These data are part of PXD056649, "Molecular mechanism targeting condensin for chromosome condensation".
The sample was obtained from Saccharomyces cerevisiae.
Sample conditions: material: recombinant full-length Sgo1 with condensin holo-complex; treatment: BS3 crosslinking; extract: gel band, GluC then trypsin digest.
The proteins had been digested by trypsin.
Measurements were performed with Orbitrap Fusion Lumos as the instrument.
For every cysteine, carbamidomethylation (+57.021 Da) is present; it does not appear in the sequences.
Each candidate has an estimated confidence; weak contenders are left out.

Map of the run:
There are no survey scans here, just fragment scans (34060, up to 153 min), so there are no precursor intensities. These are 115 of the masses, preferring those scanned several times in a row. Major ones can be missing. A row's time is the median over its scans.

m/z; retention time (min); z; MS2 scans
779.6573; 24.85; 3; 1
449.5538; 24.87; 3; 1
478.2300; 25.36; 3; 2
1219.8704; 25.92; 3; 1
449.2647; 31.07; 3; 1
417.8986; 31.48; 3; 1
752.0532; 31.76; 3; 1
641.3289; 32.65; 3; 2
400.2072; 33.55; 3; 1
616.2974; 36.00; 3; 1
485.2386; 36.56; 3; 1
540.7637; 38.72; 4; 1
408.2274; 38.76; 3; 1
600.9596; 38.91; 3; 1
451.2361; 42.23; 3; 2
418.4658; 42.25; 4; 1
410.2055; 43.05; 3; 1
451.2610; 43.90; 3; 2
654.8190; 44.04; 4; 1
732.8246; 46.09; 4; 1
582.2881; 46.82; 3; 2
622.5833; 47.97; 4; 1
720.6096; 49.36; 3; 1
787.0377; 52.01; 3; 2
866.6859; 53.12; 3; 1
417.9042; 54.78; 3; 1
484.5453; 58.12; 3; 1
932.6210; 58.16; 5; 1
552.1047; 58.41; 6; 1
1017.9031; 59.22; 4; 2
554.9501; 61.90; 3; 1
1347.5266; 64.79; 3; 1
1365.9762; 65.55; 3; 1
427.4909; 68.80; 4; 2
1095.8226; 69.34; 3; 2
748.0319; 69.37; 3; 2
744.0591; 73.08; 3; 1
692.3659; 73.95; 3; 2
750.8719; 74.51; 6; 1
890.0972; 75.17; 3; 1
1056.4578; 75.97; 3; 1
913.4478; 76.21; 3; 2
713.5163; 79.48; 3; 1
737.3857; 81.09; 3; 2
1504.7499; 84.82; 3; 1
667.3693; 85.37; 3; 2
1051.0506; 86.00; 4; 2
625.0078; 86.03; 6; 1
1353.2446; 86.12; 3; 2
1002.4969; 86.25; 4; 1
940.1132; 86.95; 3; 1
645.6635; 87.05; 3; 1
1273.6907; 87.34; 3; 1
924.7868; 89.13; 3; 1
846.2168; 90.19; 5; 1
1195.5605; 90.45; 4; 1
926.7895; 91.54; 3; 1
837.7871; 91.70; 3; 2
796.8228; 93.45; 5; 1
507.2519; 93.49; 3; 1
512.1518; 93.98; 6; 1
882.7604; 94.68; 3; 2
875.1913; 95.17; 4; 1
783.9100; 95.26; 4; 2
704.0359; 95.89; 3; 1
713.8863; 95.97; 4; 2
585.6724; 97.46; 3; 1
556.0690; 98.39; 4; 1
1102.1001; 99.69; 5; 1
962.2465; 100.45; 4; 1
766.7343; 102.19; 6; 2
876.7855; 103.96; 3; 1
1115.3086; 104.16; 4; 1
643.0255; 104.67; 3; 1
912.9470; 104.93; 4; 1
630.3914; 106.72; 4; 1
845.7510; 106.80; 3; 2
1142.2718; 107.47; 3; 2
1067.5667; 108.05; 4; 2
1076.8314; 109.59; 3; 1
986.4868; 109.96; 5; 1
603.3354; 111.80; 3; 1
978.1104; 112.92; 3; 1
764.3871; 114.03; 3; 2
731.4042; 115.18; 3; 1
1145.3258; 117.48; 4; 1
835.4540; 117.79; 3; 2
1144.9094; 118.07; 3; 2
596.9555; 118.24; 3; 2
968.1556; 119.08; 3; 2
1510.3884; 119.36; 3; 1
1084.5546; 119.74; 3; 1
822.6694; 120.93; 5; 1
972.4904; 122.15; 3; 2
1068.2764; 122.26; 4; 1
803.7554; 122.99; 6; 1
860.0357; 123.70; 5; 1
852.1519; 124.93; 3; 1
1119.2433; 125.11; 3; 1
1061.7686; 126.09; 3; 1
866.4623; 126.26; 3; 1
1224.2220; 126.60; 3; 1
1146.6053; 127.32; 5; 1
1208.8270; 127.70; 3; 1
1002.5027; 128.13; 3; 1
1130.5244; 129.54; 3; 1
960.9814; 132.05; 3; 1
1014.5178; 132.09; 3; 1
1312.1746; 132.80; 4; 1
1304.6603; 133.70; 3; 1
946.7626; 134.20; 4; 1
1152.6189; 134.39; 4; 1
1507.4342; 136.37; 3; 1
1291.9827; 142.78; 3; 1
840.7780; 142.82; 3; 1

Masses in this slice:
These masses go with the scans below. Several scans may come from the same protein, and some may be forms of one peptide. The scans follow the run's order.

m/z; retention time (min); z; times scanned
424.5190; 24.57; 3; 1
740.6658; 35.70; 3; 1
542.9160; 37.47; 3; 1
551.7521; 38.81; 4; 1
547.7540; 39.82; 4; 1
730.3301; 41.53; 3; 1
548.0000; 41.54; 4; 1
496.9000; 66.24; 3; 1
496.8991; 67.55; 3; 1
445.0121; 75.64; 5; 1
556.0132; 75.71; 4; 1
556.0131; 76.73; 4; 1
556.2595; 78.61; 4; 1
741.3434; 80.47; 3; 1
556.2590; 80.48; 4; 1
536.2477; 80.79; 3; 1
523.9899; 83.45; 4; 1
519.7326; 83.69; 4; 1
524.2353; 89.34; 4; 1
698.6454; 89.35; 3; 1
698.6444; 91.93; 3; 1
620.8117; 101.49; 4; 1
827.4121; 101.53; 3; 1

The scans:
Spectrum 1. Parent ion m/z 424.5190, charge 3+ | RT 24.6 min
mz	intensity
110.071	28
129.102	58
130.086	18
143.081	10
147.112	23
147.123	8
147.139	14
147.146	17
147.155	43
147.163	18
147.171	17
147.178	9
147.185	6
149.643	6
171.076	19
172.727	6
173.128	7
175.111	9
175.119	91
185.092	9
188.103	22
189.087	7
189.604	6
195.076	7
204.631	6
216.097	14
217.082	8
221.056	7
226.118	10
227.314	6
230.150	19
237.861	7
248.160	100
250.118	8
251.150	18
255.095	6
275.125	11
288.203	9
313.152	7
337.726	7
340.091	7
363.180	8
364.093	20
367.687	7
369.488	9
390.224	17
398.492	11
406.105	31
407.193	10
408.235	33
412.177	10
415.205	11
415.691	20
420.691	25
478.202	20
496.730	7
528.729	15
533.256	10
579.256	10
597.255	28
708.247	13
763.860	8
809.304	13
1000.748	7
Labelled peaks:
147.112 y1
248.160 y2
597.255 y5
363.180 y6^2+
420.691 y7^2+
478.202 y8^2+
528.729 y9^2+
579.256 y10^2+
216.097 b2
129.102 y1-H2O
130.086 y1-NH3
230.150 y2-H2O
533.256 y5-CH4SO
412.177 y7-NH3^2+
496.730 y9-CH4SO^2+
188.103 a2
Match: NTTDDKSM(ox)DTK
Match probability: 0.99
From: Condensin complex subunit 2 (BRN1, P38170)

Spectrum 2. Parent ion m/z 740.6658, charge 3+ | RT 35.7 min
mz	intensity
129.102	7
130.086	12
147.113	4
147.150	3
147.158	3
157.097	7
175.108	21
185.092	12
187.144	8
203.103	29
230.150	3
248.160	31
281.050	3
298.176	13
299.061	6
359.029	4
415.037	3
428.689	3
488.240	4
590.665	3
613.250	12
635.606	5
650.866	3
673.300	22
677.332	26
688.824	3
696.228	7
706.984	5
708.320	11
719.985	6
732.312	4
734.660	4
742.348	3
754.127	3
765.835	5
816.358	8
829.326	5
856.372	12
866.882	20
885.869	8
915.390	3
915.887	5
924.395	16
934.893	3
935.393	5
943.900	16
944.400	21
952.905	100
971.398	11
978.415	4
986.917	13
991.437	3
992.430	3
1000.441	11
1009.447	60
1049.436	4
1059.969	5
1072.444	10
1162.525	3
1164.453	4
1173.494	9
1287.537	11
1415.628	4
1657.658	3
Labelled peaks:
147.113 y1
248.160 y2
613.250 y5
856.372 y7
428.689 y7^2+
971.398 y8
1072.444 y9
1173.494 y10
1287.537 y11
1415.628 y12
708.320 y12^2+
765.835 y13^2+
816.358 y14^2+
866.882 y15^2+
924.395 y16^2+
952.905 y17^2+
635.606 y17^3+
1009.447 y18^2+
673.300 y18^3+
1059.969 y19^2+
706.984 y19^3+
203.103 b2
488.240 b5
986.917 b18^2+
129.102 y1-H2O
130.086 y1-NH3
230.150 y2-H2O
915.390 y16-H2O^2+
915.887 y16-NH3^2+
943.900 y17-H2O^2+
944.400 y17-NH3^2+
1000.441 y18-H2O^2+
185.092 b2-H2O
298.176 b3-H2O
175.108 a2
734.660 parent-H2O^3+
Match: TTIGDTTDKNTTDDKSM(diox)DTK
Match probability: 0.85
From: Condensin complex subunit 2 (BRN1, P38170)

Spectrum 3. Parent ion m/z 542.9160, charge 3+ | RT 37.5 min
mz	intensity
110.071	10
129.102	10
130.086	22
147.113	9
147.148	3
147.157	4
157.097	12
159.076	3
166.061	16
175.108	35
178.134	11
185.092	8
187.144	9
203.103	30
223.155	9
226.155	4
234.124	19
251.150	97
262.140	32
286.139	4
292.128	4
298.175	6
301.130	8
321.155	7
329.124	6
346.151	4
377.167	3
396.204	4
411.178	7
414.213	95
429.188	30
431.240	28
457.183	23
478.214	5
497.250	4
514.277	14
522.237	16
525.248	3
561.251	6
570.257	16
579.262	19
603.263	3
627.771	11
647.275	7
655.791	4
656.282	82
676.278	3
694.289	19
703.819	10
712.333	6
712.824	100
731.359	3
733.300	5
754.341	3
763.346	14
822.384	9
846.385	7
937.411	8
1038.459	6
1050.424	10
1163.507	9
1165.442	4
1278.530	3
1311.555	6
Against scan 2, this peptide measures about 593.25 Da lighter. Recurring here: that scan's b2 and y1. Moved by the same mass, divided by the ion's charge: that scan's y11 to 694.289 (y6 here), y12 to 822.384 (y7 here), y15^2+ to 570.257 (y10^2+ here), y16^2+ to 627.771 (y11^2+ here), y17^2+ to 656.282 (y12^2+ here).
Labelled peaks:
147.113 y1
262.140 y2
377.167 y3
478.214 y4
579.262 y5
694.289 y6
822.384 y7
937.411 y8
1038.459 y9
570.257 y10^2+
627.771 y11^2+
1311.555 y12
656.282 y12^2+
712.824 y13^2+
763.346 y14^2+
203.103 b2
129.102 y1-H2O
130.086 y1-NH3
561.251 y5-H2O
676.278 y6-H2O
647.275 y12-H2O^2+
703.819 y13-H2O^2+
754.341 y14-H2O^2+
185.092 b2-H2O
298.175 b3-H2O
175.108 a2
286.139 internal-IGD
Match: TTIGDTTDKN(deam)TTDDK
Match probability: 0.99
From: Condensin complex subunit 2 (BRN1, P38170)

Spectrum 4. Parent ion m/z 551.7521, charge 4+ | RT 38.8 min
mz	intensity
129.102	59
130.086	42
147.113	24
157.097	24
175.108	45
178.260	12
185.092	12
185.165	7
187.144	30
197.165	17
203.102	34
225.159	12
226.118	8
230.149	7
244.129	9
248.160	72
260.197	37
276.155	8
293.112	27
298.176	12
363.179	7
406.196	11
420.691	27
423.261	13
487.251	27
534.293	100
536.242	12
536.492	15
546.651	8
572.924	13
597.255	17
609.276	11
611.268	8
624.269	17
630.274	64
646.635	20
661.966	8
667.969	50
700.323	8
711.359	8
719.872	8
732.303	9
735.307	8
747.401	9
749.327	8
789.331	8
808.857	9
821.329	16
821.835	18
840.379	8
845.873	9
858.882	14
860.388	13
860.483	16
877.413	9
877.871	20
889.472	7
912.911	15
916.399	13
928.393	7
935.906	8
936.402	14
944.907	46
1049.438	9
Compared with scan 1, the neutral mass is about 932.44 Da heavier. Recurring here: that scan's y1, y2, y5, y6^2+ and y7^2+.
Labelled peaks:
147.113 y1
248.160 y2
597.255 y5
363.179 y6^2+
840.379 y7
420.691 y7^2+
700.323 y12^2+
858.882 y15^2+
572.924 y15^3+
916.399 y16^2+
611.268 y16^3+
944.907 y17^2+
630.274 y17^3+
667.969 y18^3+
203.102 b2
129.102 y1-H2O
130.086 y1-NH3
230.149 y2-H2O
749.327 y13-NH3^2+
912.911 y17-CH4SO^2+
935.906 y17-H2O^2+
936.402 y17-NH3^2+
185.092 b2-H2O
298.176 b3-H2O
175.108 a2
244.129 internal-DK
Match: TTIGDTTDKNTTDDKSM(ox)DTK
Match probability: 0.99
From: Condensin complex subunit 2 (BRN1, P38170)

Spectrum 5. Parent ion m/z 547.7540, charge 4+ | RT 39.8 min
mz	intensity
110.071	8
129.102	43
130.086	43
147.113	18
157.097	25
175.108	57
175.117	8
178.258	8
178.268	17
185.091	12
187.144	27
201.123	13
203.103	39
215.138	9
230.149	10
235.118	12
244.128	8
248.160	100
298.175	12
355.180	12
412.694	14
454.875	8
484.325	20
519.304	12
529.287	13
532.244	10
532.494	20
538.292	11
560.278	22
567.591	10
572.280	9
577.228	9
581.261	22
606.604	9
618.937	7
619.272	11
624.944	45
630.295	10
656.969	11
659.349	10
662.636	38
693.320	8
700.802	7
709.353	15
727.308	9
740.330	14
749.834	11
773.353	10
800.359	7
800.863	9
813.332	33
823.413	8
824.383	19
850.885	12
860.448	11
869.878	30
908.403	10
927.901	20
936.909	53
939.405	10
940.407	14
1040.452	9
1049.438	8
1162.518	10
Relative to scan 4, the neutral mass is about 15.99 Da lighter. Recurring here: that scan's b2, y1 and y2. Moved by the same mass, divided by the ion's charge: scan 4's y5 to 581.261, y6^2+ to 355.180, y7 to 824.383, y7^2+ to 412.694, y15^2+ to 850.885.
Labelled peaks:
147.113 y1
248.160 y2
581.261 y5
709.353 y6
355.180 y6^2+
824.383 y7
412.694 y7^2+
939.405 y8
1040.452 y9
749.834 y13^2+
800.359 y14^2+
850.885 y15^2+
567.591 y15^3+
908.403 y16^2+
936.909 y17^2+
624.944 y17^3+
662.636 y18^3+
203.103 b2
740.330 b14^2+
129.102 y1-H2O
130.086 y1-NH3
230.149 y2-H2O
619.272 y11-H2O^2+
927.901 y17-H2O^2+
185.091 b2-H2O
298.175 b3-H2O
175.108 a2
187.144 internal-TI-CO
215.138 internal-TI
244.128 internal-DK
800.863 y14^2+ isotope
Match: TTIGDTTDKNTTDDKSMDTK
Match probability: 0.99
From: Condensin complex subunit 2 (BRN1, P38170)

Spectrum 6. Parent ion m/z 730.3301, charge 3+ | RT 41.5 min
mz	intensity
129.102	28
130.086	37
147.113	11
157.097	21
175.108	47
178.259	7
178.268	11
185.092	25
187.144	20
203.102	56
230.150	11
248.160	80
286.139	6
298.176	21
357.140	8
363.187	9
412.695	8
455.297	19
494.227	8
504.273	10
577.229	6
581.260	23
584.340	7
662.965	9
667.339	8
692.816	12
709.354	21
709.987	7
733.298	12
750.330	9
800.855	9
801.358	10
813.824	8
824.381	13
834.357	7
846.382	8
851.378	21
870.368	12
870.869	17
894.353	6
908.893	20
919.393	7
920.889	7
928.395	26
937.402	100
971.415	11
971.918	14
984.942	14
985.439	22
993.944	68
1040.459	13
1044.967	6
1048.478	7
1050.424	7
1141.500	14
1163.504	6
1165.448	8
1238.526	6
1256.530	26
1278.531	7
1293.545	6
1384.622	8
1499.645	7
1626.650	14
Compared with scan 5, this peptide measures about 0.98 Da heavier. Recurring here: that scan's b2, y1, y2, y5, y6, y7, y7^2+ and y9. Moved by the same mass, divided by the ion's charge: scan 5's y13^2+ to 750.330, y14^2+ to 800.855, y15^2+ to 851.378, y16^2+ to 908.893, y17^2+ to 937.402.
Labelled peaks:
147.113 y1
248.160 y2
363.187 y3
494.227 y4
581.260 y5
709.354 y6
824.381 y7
412.695 y7^2+
1040.459 y9
1141.500 y10
1256.530 y11
1384.622 y12
692.816 y12^2+
1499.645 y13
750.330 y13^2+
800.855 y14^2+
851.378 y15^2+
908.893 y16^2+
937.402 y17^2+
993.944 y18^2+
662.965 y18^3+
203.102 b2
1048.478 b10
971.415 b18^2+
129.102 y1-H2O
130.086 y1-NH3
230.150 y2-H2O
1238.526 y11-H2O
928.395 y17-H2O^2+
984.942 y18-H2O^2+
985.439 y18-NH3^2+
185.092 b2-H2O
298.176 b3-H2O
175.108 a2
286.139 internal-IGD
801.358 y14^2+ isotope
971.918 b18^2+ isotope
Match: TTIGDTTDKN(deam)TTDDKSMDTK
Match probability: 0.99
From: Condensin complex subunit 2 (BRN1, P38170)

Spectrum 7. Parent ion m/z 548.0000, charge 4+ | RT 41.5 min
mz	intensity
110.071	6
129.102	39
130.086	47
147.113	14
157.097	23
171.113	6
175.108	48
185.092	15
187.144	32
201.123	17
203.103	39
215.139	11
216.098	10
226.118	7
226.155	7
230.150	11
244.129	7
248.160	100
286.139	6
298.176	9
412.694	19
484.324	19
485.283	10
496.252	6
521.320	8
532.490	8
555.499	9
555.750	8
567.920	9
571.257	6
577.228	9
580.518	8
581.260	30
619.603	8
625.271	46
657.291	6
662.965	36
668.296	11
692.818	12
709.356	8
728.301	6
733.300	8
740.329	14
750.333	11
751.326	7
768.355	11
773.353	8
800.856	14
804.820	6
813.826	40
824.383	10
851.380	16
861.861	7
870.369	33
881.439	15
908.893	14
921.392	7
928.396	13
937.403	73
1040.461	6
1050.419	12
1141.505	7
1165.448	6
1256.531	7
The same neutral mass as scan 6, in a different charge state and at about the same time. Shared peaks include scan 6's y11, y12^2+, y13^2+, y14^2+, y15^2+, y16^2+, y17^2+ and y18^3+.
Labelled peaks:
147.113 y1
248.160 y2
581.260 y5
709.356 y6
824.383 y7
412.694 y7^2+
1040.461 y9
1141.505 y10
571.257 y10^2+
1256.531 y11
692.818 y12^2+
750.333 y13^2+
800.856 y14^2+
851.380 y15^2+
567.920 y15^3+
908.893 y16^2+
937.403 y17^2+
625.271 y17^3+
662.965 y18^3+
203.103 b2
129.102 y1-H2O
130.086 y1-NH3
230.150 y2-H2O
921.392 y8-H2O
928.396 y17-H2O^2+
185.092 b2-H2O
298.176 b3-H2O
175.108 a2
171.113 internal-IG
187.144 internal-TI-CO
215.139 internal-TI
244.129 internal-DK
286.139 internal-IGD
Match: TTIGDTTDKN(deam)TTDDKSMDTK
Match probability: 0.99
From: Condensin complex subunit 2 (BRN1, P38170)

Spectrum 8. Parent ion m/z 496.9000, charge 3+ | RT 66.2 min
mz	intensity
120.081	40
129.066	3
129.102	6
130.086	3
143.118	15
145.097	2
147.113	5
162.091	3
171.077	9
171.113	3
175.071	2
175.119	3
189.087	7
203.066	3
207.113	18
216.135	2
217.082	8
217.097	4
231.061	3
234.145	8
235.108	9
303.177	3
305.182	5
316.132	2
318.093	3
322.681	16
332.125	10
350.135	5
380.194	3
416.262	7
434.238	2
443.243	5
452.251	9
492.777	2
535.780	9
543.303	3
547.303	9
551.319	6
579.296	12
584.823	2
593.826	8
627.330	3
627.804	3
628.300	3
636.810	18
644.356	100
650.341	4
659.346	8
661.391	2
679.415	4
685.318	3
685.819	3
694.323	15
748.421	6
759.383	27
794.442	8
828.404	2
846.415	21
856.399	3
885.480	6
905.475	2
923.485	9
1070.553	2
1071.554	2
Labelled peaks:
147.113 y1
234.145 y2
305.182 y3
452.251 y4
551.319 y5
679.415 y6
794.442 y7
923.485 y8
1070.553 y9
535.780 y9^2+
579.296 y10^2+
636.810 y11^2+
694.323 y12^2+
217.082 b2
129.102 y1-H2O
130.086 y1-NH3
216.135 y2-H2O
434.238 y4-H2O
905.475 y8-H2O
627.804 y11-H2O^2+
628.300 y11-NH3^2+
685.318 y12-H2O^2+
189.087 a2
318.093 internal-DDS
332.125 internal-DSF-H2O
350.135 internal-DSF
120.081 F immonium
685.819 y12-H2O^2+ isotope
1071.554 y9 isotope
Match: TDDSFEDKVFASK
Match probability: 0.99
From: Condensin complex subunit 2 (BRN1, P38170)

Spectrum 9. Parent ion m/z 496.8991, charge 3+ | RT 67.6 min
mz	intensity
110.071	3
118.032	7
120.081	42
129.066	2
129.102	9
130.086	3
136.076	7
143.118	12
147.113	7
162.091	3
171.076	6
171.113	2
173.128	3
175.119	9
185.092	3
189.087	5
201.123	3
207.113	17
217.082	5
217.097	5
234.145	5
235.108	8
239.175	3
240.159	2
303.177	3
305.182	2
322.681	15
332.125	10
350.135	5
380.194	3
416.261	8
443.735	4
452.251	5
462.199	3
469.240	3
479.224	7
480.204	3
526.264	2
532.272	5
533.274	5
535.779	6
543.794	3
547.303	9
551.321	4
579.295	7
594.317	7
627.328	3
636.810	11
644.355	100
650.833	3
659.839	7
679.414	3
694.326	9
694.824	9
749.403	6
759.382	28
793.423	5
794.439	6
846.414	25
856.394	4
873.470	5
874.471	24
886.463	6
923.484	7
Same precursor as scan 8. The peaks in common include scan 8's y5, y6, y7, y8, y9^2+, y10^2+, y11^2+ and y12^2+.
Labelled peaks:
147.113 y1
234.145 y2
305.182 y3
452.251 y4
551.321 y5
679.414 y6
794.439 y7
923.484 y8
535.779 y9^2+
579.295 y10^2+
636.810 y11^2+
694.326 y12^2+
217.082 b2
129.102 y1-H2O
130.086 y1-NH3
189.087 a2
332.125 internal-DSF-H2O
350.135 internal-DSF
120.081 F immonium
694.824 y12^2+ isotope
Match: TDDSFEDKVFASK
Match probability: 0.99
From: Condensin complex subunit 2 (BRN1, P38170)

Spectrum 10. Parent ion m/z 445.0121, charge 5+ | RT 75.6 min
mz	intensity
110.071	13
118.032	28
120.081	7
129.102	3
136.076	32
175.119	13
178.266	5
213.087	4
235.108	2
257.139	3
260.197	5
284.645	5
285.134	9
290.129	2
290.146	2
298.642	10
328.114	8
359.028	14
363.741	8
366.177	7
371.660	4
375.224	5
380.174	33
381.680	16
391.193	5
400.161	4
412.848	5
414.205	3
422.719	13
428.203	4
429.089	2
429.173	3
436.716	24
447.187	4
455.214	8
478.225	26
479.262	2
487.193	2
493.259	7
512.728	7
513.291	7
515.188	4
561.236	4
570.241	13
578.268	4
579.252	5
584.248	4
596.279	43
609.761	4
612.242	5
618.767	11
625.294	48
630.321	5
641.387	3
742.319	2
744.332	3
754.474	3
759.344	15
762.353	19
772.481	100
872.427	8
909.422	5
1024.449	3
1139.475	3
Labelled peaks:
175.119 y1
290.146 y2
391.193 y3
478.225 y4
625.294 y5
762.353 y6
381.680 y6^2+
909.422 y7
455.214 y7^2+
1024.449 y8
512.728 y8^2+
1139.475 y9
570.241 y9^2+
618.767 y10^2+
412.848 y10^3+
596.279 b5
298.642 b5^2+
759.344 b6
380.174 b6^2+
872.427 b7
436.716 b7^2+
493.259 b8^2+
561.236 y9-H2O^2+
609.761 y10-H2O^2+
578.268 b5-H2O
579.252 b5-NH3
290.129 b5-NH3^2+
742.319 b6-NH3
371.660 b6-NH3^2+
428.203 b7-NH3^2+
213.087 internal-PD
235.108 internal-FS
257.139 internal-FH-CO
285.134 internal-FH
328.114 internal-PDD
400.161 internal-DFH
515.188 internal-DDFH
612.242 internal-PDDFH
110.071 H immonium
120.081 F immonium
136.076 Y immonium
Match: KNDTHYLLPDDFHFSTDR
Match probability: 0.99
From: Condensin complex subunit 2 (BRN1, P38170)

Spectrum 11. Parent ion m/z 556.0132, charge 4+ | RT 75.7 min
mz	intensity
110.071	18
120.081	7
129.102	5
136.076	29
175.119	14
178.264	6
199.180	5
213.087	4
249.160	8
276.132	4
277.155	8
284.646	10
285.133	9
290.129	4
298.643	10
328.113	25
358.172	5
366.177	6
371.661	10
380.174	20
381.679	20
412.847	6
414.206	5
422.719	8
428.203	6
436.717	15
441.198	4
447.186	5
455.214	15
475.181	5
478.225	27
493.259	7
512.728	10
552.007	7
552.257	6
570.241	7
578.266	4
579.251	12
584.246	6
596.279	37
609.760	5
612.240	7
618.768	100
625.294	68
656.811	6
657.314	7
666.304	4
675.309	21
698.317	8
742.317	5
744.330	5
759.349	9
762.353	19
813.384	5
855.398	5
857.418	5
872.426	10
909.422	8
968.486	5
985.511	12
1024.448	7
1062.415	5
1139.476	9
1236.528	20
Same neutral mass as scan 10, in a different charge state and at about the same time. Recurring here: that scan's y7, y7^2+, y8, y8^2+, y9, y9^2+, y10^2+ and y10^3+.
Labelled peaks:
175.119 y1
478.225 y4
625.294 y5
762.353 y6
381.679 y6^2+
909.422 y7
455.214 y7^2+
1024.448 y8
512.728 y8^2+
1139.476 y9
570.241 y9^2+
1236.528 y10
618.768 y10^2+
412.847 y10^3+
675.309 y11^2+
813.384 y13^2+
698.317 y17^3+
358.172 b3
596.279 b5
298.643 b5^2+
759.349 b6
380.174 b6^2+
872.426 b7
436.717 b7^2+
985.511 b8
493.259 b8^2+
656.811 b11^2+
609.760 y10-H2O^2+
666.304 y11-H2O^2+
578.266 b5-H2O
579.251 b5-NH3
290.129 b5-NH3^2+
742.317 b6-NH3
371.661 b6-NH3^2+
855.398 b7-NH3
428.203 b7-NH3^2+
968.486 b8-NH3
213.087 internal-PD
249.160 internal-YL-CO
277.155 internal-YL
285.133 internal-FH
328.113 internal-PDD
441.198 internal-LPDD
475.181 internal-PDDF
612.240 internal-PDDFH
110.071 H immonium
120.081 F immonium
136.076 Y immonium
657.314 b11^2+ isotope
Match: KNDTHYLLPDDFHFSTDR
Match probability: 0.99
From: Condensin complex subunit 2 (BRN1, P38170)

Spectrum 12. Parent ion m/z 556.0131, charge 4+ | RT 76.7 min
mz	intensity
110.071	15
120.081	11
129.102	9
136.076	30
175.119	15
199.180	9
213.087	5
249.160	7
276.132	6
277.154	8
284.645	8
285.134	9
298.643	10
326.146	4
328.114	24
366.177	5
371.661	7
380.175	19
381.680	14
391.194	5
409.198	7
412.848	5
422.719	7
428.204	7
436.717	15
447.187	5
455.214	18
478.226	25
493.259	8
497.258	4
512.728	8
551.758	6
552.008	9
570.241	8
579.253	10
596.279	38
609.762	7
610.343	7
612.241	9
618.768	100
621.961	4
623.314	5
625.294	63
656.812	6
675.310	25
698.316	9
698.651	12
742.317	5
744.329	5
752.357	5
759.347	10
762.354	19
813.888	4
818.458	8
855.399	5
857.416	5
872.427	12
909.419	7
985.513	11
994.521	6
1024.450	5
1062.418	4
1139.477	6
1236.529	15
Same precursor as scan 11. Recurring here: scan 11's y8^2+, y9, y9^2+, y10, y10^2+, y10^3+, y11^2+ and y17^3+.
Labelled peaks:
175.119 y1
391.194 y3
478.226 y4
625.294 y5
762.354 y6
381.680 y6^2+
909.419 y7
455.214 y7^2+
1024.450 y8
512.728 y8^2+
1139.477 y9
570.241 y9^2+
1236.529 y10
618.768 y10^2+
412.848 y10^3+
675.310 y11^2+
621.961 y15^3+
698.316 y17^3+
596.279 b5
298.643 b5^2+
759.347 b6
380.175 b6^2+
872.427 b7
436.717 b7^2+
985.513 b8
493.259 b8^2+
656.812 b11^2+
609.762 y10-H2O^2+
579.253 b5-NH3
742.317 b6-NH3
371.661 b6-NH3^2+
855.399 b7-NH3
428.204 b7-NH3^2+
551.758 parent-NH3^4+
213.087 internal-PD
249.160 internal-YL-CO
277.154 internal-YL
285.134 internal-FH
328.114 internal-PDD
612.241 internal-PDDFH
110.071 H immonium
120.081 F immonium
136.076 Y immonium
552.008 parent-NH3^4+ isotope
698.651 y17^3+ isotope
Match: KNDTHYLLPDDFHFSTDR
Match probability: 0.99
From: Condensin complex subunit 2 (BRN1, P38170)

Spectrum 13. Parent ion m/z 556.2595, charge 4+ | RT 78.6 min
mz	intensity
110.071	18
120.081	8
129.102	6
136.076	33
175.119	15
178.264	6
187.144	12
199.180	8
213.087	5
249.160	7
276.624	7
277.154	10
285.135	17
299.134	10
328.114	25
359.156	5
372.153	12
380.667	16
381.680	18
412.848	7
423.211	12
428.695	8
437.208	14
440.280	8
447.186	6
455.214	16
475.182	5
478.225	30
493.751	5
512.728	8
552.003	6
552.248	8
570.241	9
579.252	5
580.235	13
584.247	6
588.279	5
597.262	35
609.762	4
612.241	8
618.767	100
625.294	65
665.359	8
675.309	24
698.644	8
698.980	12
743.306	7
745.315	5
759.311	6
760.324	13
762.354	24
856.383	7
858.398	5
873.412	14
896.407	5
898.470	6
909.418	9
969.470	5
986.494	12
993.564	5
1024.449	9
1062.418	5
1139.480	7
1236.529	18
Relative to scan 10, this peptide measures about 0.98 Da heavier. Shared peaks include scan 10's y7, y7^2+, y8, y8^2+, y9, y9^2+, y10^2+ and y10^3+. Moved by the same mass, divided by the ion's charge: scan 10's b5 to 597.262, b5^2+ to 299.134, b6 to 760.324, b6^2+ to 380.667, b7 to 873.412.
Labelled peaks:
175.119 y1
478.225 y4
625.294 y5
762.354 y6
381.680 y6^2+
909.418 y7
455.214 y7^2+
1024.449 y8
512.728 y8^2+
1139.480 y9
570.241 y9^2+
1236.529 y10
618.767 y10^2+
412.848 y10^3+
675.309 y11^2+
588.279 y14^3+
698.644 y17^3+
359.156 b3
597.262 b5
299.134 b5^2+
760.324 b6
380.667 b6^2+
873.412 b7
437.208 b7^2+
986.494 b8
493.751 b8^2+
609.762 y10-H2O^2+
579.252 b5-H2O
580.235 b5-NH3
743.306 b6-NH3
372.153 b6-NH3^2+
856.383 b7-NH3
428.695 b7-NH3^2+
969.470 b8-NH3
552.003 parent-NH3^4+
213.087 internal-PD
249.160 internal-YL-CO
277.154 internal-YL
285.135 internal-FH
328.114 internal-PDD
475.182 internal-PDDF
612.241 internal-PDDFH
759.311 internal-PDDFHF
110.071 H immonium
120.081 F immonium
136.076 Y immonium
698.980 y17^3+ isotope
Match: KN(deam)DTHYLLPDDFHFSTDR
Match probability: 0.98
From: Condensin complex subunit 2 (BRN1, P38170)

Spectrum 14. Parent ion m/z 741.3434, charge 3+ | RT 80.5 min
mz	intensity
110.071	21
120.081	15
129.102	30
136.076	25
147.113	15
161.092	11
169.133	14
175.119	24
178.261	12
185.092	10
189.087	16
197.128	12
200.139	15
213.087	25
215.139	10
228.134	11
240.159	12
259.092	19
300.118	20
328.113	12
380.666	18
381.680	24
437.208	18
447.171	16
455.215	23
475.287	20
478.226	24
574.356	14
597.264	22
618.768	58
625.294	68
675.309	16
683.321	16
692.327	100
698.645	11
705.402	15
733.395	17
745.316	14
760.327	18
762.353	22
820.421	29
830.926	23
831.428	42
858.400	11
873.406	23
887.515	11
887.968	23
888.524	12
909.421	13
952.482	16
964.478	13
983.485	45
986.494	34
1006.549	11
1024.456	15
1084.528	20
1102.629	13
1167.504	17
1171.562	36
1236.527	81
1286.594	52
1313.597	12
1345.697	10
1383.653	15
Same neutral mass as scan 13, in a different charge state, but 2 min later. The peaks in common include that scan's y6^2+, y7, y7^2+, y8, y10, y10^2+, y11^2+ and y17^3+.
Labelled peaks:
175.119 y1
478.226 y4
625.294 y5
762.353 y6
381.680 y6^2+
909.421 y7
455.215 y7^2+
1024.456 y8
1236.527 y10
618.768 y10^2+
675.309 y11^2+
698.645 y17^3+
597.264 b5
760.327 b6
380.666 b6^2+
873.406 b7
437.208 b7^2+
986.494 b8
1313.597 b11
161.092 internal-ST-CO
185.092 internal-PD-CO
189.087 internal-ST
213.087 internal-PD
328.113 internal-PDD
110.071 H immonium
120.081 F immonium
136.076 Y immonium
Match: KN(deam)DTHYLLPDDFHFSTDR
Match probability: 0.95
From: Condensin complex subunit 2 (BRN1, P38170)

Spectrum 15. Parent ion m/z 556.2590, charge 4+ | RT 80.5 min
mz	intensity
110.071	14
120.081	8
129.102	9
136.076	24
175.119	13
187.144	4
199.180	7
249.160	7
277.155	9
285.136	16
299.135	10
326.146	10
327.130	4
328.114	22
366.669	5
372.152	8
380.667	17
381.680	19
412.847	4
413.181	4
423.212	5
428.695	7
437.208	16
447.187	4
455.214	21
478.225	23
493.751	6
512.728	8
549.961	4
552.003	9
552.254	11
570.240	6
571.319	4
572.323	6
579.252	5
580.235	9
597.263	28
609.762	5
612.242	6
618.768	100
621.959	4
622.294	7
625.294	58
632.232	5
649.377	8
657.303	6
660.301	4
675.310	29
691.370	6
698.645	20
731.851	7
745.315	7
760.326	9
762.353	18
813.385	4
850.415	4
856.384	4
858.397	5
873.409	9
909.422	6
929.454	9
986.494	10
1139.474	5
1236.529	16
The same neutral mass as scan 14, at another charge and at about the same time. The peaks in common include scan 14's y6, y6^2+, y7, y7^2+, y10, y10^2+, y11^2+ and y17^3+.
Labelled peaks:
175.119 y1
478.225 y4
625.294 y5
762.353 y6
381.680 y6^2+
909.422 y7
455.214 y7^2+
512.728 y8^2+
1139.474 y9
570.240 y9^2+
1236.529 y10
618.768 y10^2+
412.847 y10^3+
675.310 y11^2+
731.851 y12^2+
813.385 y13^2+
621.959 y15^3+
660.301 y16^3+
698.645 y17^3+
597.263 b5
299.135 b5^2+
760.326 b6
380.667 b6^2+
873.409 b7
437.208 b7^2+
986.494 b8
493.751 b8^2+
657.303 b11^2+
609.762 y10-H2O^2+
579.252 b5-H2O
580.235 b5-NH3
372.152 b6-NH3^2+
856.384 b7-NH3
428.695 b7-NH3^2+
552.003 parent-NH3^4+
249.160 internal-YL-CO
277.155 internal-YL
285.136 internal-FH
328.114 internal-PDD
612.242 internal-PDDFH
110.071 H immonium
120.081 F immonium
136.076 Y immonium
413.181 y10^3+ isotope
552.254 parent-NH3^4+ isotope
622.294 y15^3+ isotope
Match: KN(deam)DTHYLLPDDFHFSTDR
Match probability: 0.95
From: Condensin complex subunit 2 (BRN1, P38170)

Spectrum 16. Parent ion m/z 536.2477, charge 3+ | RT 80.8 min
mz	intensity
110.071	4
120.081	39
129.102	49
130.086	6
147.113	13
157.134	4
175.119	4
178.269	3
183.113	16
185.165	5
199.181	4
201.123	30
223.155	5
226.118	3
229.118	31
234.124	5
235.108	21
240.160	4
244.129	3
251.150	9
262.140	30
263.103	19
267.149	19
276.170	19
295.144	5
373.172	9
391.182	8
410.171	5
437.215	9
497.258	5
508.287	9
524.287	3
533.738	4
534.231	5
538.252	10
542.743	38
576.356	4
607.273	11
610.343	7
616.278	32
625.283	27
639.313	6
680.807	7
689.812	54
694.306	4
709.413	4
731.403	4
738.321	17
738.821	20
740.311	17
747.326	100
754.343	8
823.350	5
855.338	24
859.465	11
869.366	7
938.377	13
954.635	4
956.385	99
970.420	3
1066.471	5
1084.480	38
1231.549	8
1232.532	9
Labelled peaks:
147.113 y1
262.140 y2
391.182 y3
538.252 y4
625.283 y5
740.311 y6
855.338 y7
956.385 y8
1084.480 y9
542.743 y9^2+
1231.549 y10
616.278 y10^2+
689.812 y11^2+
747.326 y12^2+
229.118 b2
129.102 y1-H2O
130.086 y1-NH3
244.129 y2-H2O
373.172 y3-H2O
607.273 y5-H2O
938.377 y8-H2O
1066.471 y9-H2O
533.738 y9-H2O^2+
534.231 y9-NH3^2+
680.807 y11-H2O^2+
738.321 y12-H2O^2+
201.123 a2
235.108 internal-SF
263.103 internal-DF
267.149 internal-FF-CO
276.170 internal-FK
295.144 internal-FF
410.171 internal-DFF
524.287 internal-FFKT
120.081 F immonium
738.821 y12-H2O^2+ isotope
Match: IDFFKTDDSFEDK
Match probability: 0.99
From: Condensin complex subunit 2 (BRN1, P38170)

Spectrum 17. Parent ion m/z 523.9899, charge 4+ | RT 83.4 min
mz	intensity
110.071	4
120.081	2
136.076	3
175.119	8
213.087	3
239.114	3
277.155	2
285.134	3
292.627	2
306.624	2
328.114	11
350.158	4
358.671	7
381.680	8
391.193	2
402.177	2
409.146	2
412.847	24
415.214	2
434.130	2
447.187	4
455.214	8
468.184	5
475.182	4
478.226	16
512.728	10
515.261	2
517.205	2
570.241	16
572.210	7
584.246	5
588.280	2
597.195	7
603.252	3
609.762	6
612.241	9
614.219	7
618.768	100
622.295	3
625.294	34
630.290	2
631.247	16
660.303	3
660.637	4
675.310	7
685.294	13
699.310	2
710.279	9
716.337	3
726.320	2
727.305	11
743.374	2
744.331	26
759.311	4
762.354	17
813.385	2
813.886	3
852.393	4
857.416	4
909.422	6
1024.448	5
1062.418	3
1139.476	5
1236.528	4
Relative to scan 12, this peptide measures about 128.09 Da lighter. Recurring here: that scan's y8, y8^2+, y9, y9^2+, y10, y10^2+, y10^3+ and y11^2+. Moved by the same mass: that scan's b5 to 468.184 (b4 here), b6 to 631.247 (b5 here), b7 to 744.331 (b6 here), b8 to 857.416 (b7 here).
Labelled peaks:
175.119 y1
391.193 y3
478.226 y4
625.294 y5
762.354 y6
381.680 y6^2+
909.422 y7
455.214 y7^2+
1024.448 y8
512.728 y8^2+
1139.476 y9
570.241 y9^2+
1236.528 y10
618.768 y10^2+
412.847 y10^3+
675.310 y11^2+
813.385 y13^2+
588.280 y14^3+
660.303 y16^3+
468.184 b4
631.247 b5
744.331 b6
857.416 b7
609.762 y10-H2O^2+
614.219 b5-NH3
726.320 b6-H2O
727.305 b6-NH3
584.246 b10-NH3^2+
603.252 a5
716.337 a6
213.087 internal-PD
239.114 internal-TH
277.155 internal-YL
285.134 internal-FH
328.114 internal-PDD
402.177 internal-THY
475.182 internal-PDDF
515.261 internal-THYL
517.205 internal-DTHY
612.241 internal-PDDFH
759.311 internal-PDDFHF
110.071 H immonium
120.081 F immonium
136.076 Y immonium
660.637 y16^3+ isotope
813.886 y13^2+ isotope
Match: NDTHYLLPDDFHFSTDR
Match probability: 0.99
From: Condensin complex subunit 2 (BRN1, P38170)

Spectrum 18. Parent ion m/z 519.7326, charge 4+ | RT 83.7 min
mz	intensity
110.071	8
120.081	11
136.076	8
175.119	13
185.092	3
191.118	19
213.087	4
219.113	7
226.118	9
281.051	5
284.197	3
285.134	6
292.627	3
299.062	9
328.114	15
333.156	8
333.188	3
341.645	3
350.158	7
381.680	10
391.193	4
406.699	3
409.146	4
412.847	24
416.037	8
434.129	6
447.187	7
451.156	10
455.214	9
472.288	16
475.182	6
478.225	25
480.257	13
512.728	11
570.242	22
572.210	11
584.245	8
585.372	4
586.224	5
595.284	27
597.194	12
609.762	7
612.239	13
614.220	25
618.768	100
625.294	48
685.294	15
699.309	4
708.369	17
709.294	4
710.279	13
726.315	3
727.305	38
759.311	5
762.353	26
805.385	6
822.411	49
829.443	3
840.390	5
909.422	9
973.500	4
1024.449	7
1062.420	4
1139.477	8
Against scan 17, this peptide measures about 17.03 Da lighter. Shared peaks include that scan's y7, y7^2+, y8, y8^2+, y9, y9^2+, y10^2+ and y10^3+. Shifted by that mass: scan 17's b4 to 451.156, b5 to 614.220, b6 to 727.305, b7 to 840.390.
Labelled peaks:
175.119 y1
391.193 y3
478.225 y4
625.294 y5
762.353 y6
381.680 y6^2+
909.422 y7
455.214 y7^2+
1024.449 y8
512.728 y8^2+
1139.477 y9
570.242 y9^2+
618.768 y10^2+
412.847 y10^3+
451.156 b4
614.220 b5
727.305 b6
840.390 b7
726.315 b12^2+
609.762 y10-H2O^2+
434.129 b4-NH3
597.194 b5-NH3
709.294 b6-H2O
710.279 b6-NH3
586.224 a5
699.309 a6
185.092 internal-PD-CO
213.087 internal-PD
285.134 internal-FH
328.114 internal-PDD
475.182 internal-PDDF
612.239 internal-PDDFH
759.311 internal-PDDFHF
110.071 H immonium
120.081 F immonium
136.076 Y immonium
Match: N(-nh3)DTHYLLPDDFHFSTDR
Match probability: 0.70
From: Condensin complex subunit 2 (BRN1, P38170), if the peptide is right

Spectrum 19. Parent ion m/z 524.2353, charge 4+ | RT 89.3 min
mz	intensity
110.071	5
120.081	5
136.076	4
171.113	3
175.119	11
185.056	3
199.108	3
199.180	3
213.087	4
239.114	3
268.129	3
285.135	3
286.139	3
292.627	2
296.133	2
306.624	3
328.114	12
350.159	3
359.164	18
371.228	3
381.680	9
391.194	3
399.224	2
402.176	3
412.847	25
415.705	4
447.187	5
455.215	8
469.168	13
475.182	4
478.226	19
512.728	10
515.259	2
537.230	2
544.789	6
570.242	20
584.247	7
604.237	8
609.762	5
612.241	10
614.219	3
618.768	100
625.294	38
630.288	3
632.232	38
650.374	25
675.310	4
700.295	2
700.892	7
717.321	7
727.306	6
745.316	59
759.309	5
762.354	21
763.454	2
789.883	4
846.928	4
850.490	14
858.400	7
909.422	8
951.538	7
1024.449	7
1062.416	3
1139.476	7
Against scan 17, the neutral mass is about 0.98 Da heavier. Recurring here: that scan's y7^2+, y8, y8^2+, y9, y9^2+, y10^2+, y10^3+ and y11^2+. Moved by the same mass: scan 17's b4 to 469.168, b5 to 632.232, b6 to 745.316, b7 to 858.400.
Labelled peaks:
175.119 y1
391.194 y3
478.226 y4
625.294 y5
762.354 y6
381.680 y6^2+
909.422 y7
455.215 y7^2+
1024.449 y8
512.728 y8^2+
1139.476 y9
570.242 y9^2+
618.768 y10^2+
412.847 y10^3+
675.310 y11^2+
469.168 b4
632.232 b5
745.316 b6
858.400 b7
609.762 y10-H2O^2+
614.219 b5-H2O
727.306 b6-H2O
584.247 b10-H2O^2+
604.237 a5
717.321 a6
213.087 internal-PD
239.114 internal-TH
285.135 internal-FH
328.114 internal-PDD
402.176 internal-THY
475.182 internal-PDDF
515.259 internal-THYL
612.241 internal-PDDFH
759.309 internal-PDDFHF
110.071 H immonium
120.081 F immonium
136.076 Y immonium
Match: N(deam)DTHYLLPDDFHFSTDR
Match probability: 0.98
From: Condensin complex subunit 2 (BRN1, P38170)

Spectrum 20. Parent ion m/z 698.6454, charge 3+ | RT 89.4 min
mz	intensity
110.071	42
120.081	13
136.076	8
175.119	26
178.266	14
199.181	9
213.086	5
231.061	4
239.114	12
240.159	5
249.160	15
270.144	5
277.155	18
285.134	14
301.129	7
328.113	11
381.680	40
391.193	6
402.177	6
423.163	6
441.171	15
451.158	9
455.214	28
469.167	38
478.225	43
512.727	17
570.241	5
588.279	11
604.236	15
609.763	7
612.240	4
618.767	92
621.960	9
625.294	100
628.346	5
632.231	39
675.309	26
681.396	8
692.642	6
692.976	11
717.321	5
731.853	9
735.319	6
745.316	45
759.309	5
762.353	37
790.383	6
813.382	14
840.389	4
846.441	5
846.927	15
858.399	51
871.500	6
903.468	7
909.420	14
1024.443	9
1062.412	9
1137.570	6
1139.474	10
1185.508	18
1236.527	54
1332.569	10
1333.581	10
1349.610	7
The same neutral mass as scan 19, at another charge and at about the same time. Recurring here: scan 19's y7, y7^2+, y8, y8^2+, y9, y9^2+, y10^2+ and y11^2+.
Labelled peaks:
175.119 y1
391.193 y3
478.225 y4
625.294 y5
762.353 y6
381.680 y6^2+
909.420 y7
455.214 y7^2+
1024.443 y8
512.727 y8^2+
1139.474 y9
570.241 y9^2+
1236.527 y10
618.767 y10^2+
1349.610 y11
675.309 y11^2+
731.853 y12^2+
813.382 y13^2+
588.279 y14^3+
621.960 y15^3+
231.061 b2
469.167 b4
632.231 b5
745.316 b6
858.399 b7
1185.508 b10
1332.569 b11
735.319 b12^2+
609.763 y10-H2O^2+
451.158 b4-H2O
840.389 b7-H2O
441.171 a4
604.236 a5
717.321 a6
692.642 parent-H2O^3+
213.086 internal-PD
239.114 internal-TH
249.160 internal-YL-CO
277.155 internal-YL
285.134 internal-FH
301.129 internal-HY
328.113 internal-PDD
402.177 internal-THY
612.240 internal-PDDFH
759.309 internal-PDDFHF
110.071 H immonium
120.081 F immonium
136.076 Y immonium
692.976 parent-H2O^3+ isotope
1333.581 b11 isotope
Match: N(deam)DTHYLLPDDFHFSTDR
Match probability: 0.99
From: Condensin complex subunit 2 (BRN1, P38170)

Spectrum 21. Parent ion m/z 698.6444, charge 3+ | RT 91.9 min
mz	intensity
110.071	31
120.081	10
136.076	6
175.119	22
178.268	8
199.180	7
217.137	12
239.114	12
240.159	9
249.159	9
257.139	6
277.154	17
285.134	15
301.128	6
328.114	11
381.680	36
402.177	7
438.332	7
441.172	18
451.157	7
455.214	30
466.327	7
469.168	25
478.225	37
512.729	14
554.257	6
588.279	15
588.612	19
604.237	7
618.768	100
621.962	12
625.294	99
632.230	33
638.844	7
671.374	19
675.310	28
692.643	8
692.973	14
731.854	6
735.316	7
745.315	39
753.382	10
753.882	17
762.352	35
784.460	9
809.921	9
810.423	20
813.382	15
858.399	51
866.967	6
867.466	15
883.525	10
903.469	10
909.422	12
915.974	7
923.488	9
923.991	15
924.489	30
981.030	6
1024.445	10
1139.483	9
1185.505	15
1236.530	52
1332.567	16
The same neutral mass as scan 19, in a different charge state, but 3 min later. The peaks in common include that scan's y6^2+, y7, y7^2+, y8, y8^2+, y9, y10^2+ and y11^2+.
Labelled peaks:
175.119 y1
478.225 y4
625.294 y5
762.352 y6
381.680 y6^2+
909.422 y7
455.214 y7^2+
1024.445 y8
512.729 y8^2+
1139.483 y9
1236.530 y10
618.768 y10^2+
675.310 y11^2+
731.854 y12^2+
813.382 y13^2+
588.279 y14^3+
621.962 y15^3+
469.168 b4
632.230 b5
745.315 b6
858.399 b7
1185.505 b10
1332.567 b11
735.316 b12^2+
451.157 b4-H2O
441.172 a4
604.237 a5
692.643 parent-H2O^3+
692.973 parent-NH3^3+
239.114 internal-TH
249.159 internal-YL-CO
257.139 internal-FH-CO
277.154 internal-YL
285.134 internal-FH
301.128 internal-HY
328.114 internal-PDD
402.177 internal-THY
110.071 H immonium
120.081 F immonium
136.076 Y immonium
588.612 y14^3+ isotope
Match: N(deam)DTHYLLPDDFHFSTDR
Match probability: 0.98
From: Condensin complex subunit 2 (BRN1, P38170)

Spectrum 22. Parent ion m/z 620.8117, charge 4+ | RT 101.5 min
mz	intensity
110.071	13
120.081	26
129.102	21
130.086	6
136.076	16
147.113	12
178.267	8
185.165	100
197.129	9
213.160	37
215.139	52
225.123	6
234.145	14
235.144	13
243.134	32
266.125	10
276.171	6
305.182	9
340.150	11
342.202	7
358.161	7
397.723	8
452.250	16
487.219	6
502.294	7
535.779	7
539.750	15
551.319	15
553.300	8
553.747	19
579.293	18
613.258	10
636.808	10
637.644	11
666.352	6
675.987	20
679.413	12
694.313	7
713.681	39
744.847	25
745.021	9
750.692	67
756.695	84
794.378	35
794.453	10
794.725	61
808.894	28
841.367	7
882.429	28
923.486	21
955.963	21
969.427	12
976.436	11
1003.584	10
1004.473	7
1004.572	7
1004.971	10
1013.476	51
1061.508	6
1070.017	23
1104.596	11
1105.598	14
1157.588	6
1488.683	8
Relative to scan 8, the neutral mass is about 991.54 Da heavier. Shared peaks include scan 8's y3, y4, y5, y6, y8, y9^2+, y10^2+ and y11^2+.
Labelled peaks:
147.113 y1
234.145 y2
305.182 y3
452.250 y4
551.319 y5
679.413 y6
397.723 y7^2+
923.486 y8
535.779 y9^2+
1157.588 y10
579.293 y10^2+
636.808 y11^2+
1488.683 y13
744.847 y13^2+
808.894 y14^2+
882.429 y15^2+
955.963 y16^2+
637.644 y16^3+
1013.476 y17^2+
675.987 y17^3+
1070.017 y18^2+
713.681 y18^3+
756.695 y19^3+
213.160 b2
342.202 b3
129.102 y1-H2O
130.086 y1-NH3
1004.473 y17-H2O^2+
1004.971 y17-NH3^2+
1061.508 y18-NH3^2+
185.165 a2
215.139 internal-LE-CO
225.123 internal-LE-H2O
243.134 internal-LE
276.171 internal-FK
340.150 internal-EID-H2O
358.161 internal-EID
120.081 F immonium
Match: VLEIDFFKTDDSFEDKVFASK
Match probability: 0.99
From: Condensin complex subunit 2 (BRN1, P38170)

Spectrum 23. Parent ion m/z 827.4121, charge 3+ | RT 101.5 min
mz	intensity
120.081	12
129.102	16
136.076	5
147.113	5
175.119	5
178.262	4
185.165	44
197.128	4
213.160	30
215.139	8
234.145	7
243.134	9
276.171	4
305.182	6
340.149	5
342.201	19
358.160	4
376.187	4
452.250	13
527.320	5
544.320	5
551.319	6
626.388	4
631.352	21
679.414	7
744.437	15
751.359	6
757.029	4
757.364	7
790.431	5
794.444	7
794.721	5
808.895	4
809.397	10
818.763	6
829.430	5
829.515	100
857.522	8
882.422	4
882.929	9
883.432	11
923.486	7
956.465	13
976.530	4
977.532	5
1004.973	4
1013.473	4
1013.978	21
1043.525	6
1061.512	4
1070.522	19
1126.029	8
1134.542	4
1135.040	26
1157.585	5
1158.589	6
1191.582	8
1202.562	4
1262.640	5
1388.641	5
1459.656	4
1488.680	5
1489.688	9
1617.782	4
Same neutral mass as scan 22, in a different charge state and at about the same time. Shared peaks include scan 22's y5, y6, y8, y10, y13, y14^2+, y15^2+ and y17^2+.
Labelled peaks:
147.113 y1
234.145 y2
305.182 y3
452.250 y4
551.319 y5
679.414 y6
794.444 y7
923.486 y8
1157.585 y10
1488.680 y13
808.895 y14^2+
882.422 y15^2+
1013.473 y17^2+
1134.542 y19^2+
213.160 b2
342.201 b3
129.102 y1-H2O
1004.973 y17-NH3^2+
1061.512 y18-NH3^2+
1126.029 y19-NH3^2+
1191.582 b10-NH3
185.165 a2
340.149 internal-EID-H2O
358.160 internal-EID
376.187 internal-IDF
120.081 F immonium
882.929 y15^2+ isotope
883.432 y15^2+ 2nd isotope
1158.589 y10 isotope
1489.688 y13 isotope
Match: VLEIDFFKTDDSFEDKVFASK
Match probability: 0.99
From: Condensin complex subunit 2 (BRN1, P38170)

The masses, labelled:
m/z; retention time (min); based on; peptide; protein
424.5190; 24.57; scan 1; NTTDDKSM(ox)DTK; BRN1
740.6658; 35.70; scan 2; TTIGDTTDKNTTDDKSM(diox)DTK; BRN1
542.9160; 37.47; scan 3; TTIGDTTDKN(deam)TTDDK; BRN1
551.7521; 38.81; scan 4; TTIGDTTDKNTTDDKSM(ox)DTK; BRN1
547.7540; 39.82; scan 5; TTIGDTTDKNTTDDKSMDTK; BRN1
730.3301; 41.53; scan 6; TTIGDTTDKN(deam)TTDDKSMDTK; BRN1
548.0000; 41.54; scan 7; TTIGDTTDKN(deam)TTDDKSMDTK; BRN1
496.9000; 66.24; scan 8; TDDSFEDKVFASK; BRN1
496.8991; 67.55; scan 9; TDDSFEDKVFASK; BRN1
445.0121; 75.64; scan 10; KNDTHYLLPDDFHFSTDR; BRN1
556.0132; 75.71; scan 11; KNDTHYLLPDDFHFSTDR; BRN1
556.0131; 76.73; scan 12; KNDTHYLLPDDFHFSTDR; BRN1
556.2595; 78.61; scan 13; KN(deam)DTHYLLPDDFHFSTDR; BRN1
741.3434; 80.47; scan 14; KN(deam)DTHYLLPDDFHFSTDR; BRN1
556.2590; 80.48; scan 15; KN(deam)DTHYLLPDDFHFSTDR; BRN1
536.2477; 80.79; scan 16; IDFFKTDDSFEDK; BRN1
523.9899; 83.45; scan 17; NDTHYLLPDDFHFSTDR; BRN1
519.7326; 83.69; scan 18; N(-nh3)DTHYLLPDDFHFSTDR (uncertain); BRN1, if the peptide is right
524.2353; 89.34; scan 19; N(deam)DTHYLLPDDFHFSTDR; BRN1
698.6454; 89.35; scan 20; N(deam)DTHYLLPDDFHFSTDR; BRN1
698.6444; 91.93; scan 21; N(deam)DTHYLLPDDFHFSTDR; BRN1
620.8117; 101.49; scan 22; VLEIDFFKTDDSFEDKVFASK; BRN1
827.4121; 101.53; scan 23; VLEIDFFKTDDSFEDKVFASK; BRN1

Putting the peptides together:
- Scans 1, 2, 3, 4, 5, 6, 7, 8, 9, 10, 11, 12, 13, 14, 15, 16, 17, 19, 20, 21, 22 and 23: 8 peptides of Condensin complex subunit 2 (BRN1, P38170). These scans cover residues 431-450, 458-478 and 491-508 of its 754 residues. Scan 18 may belong here too.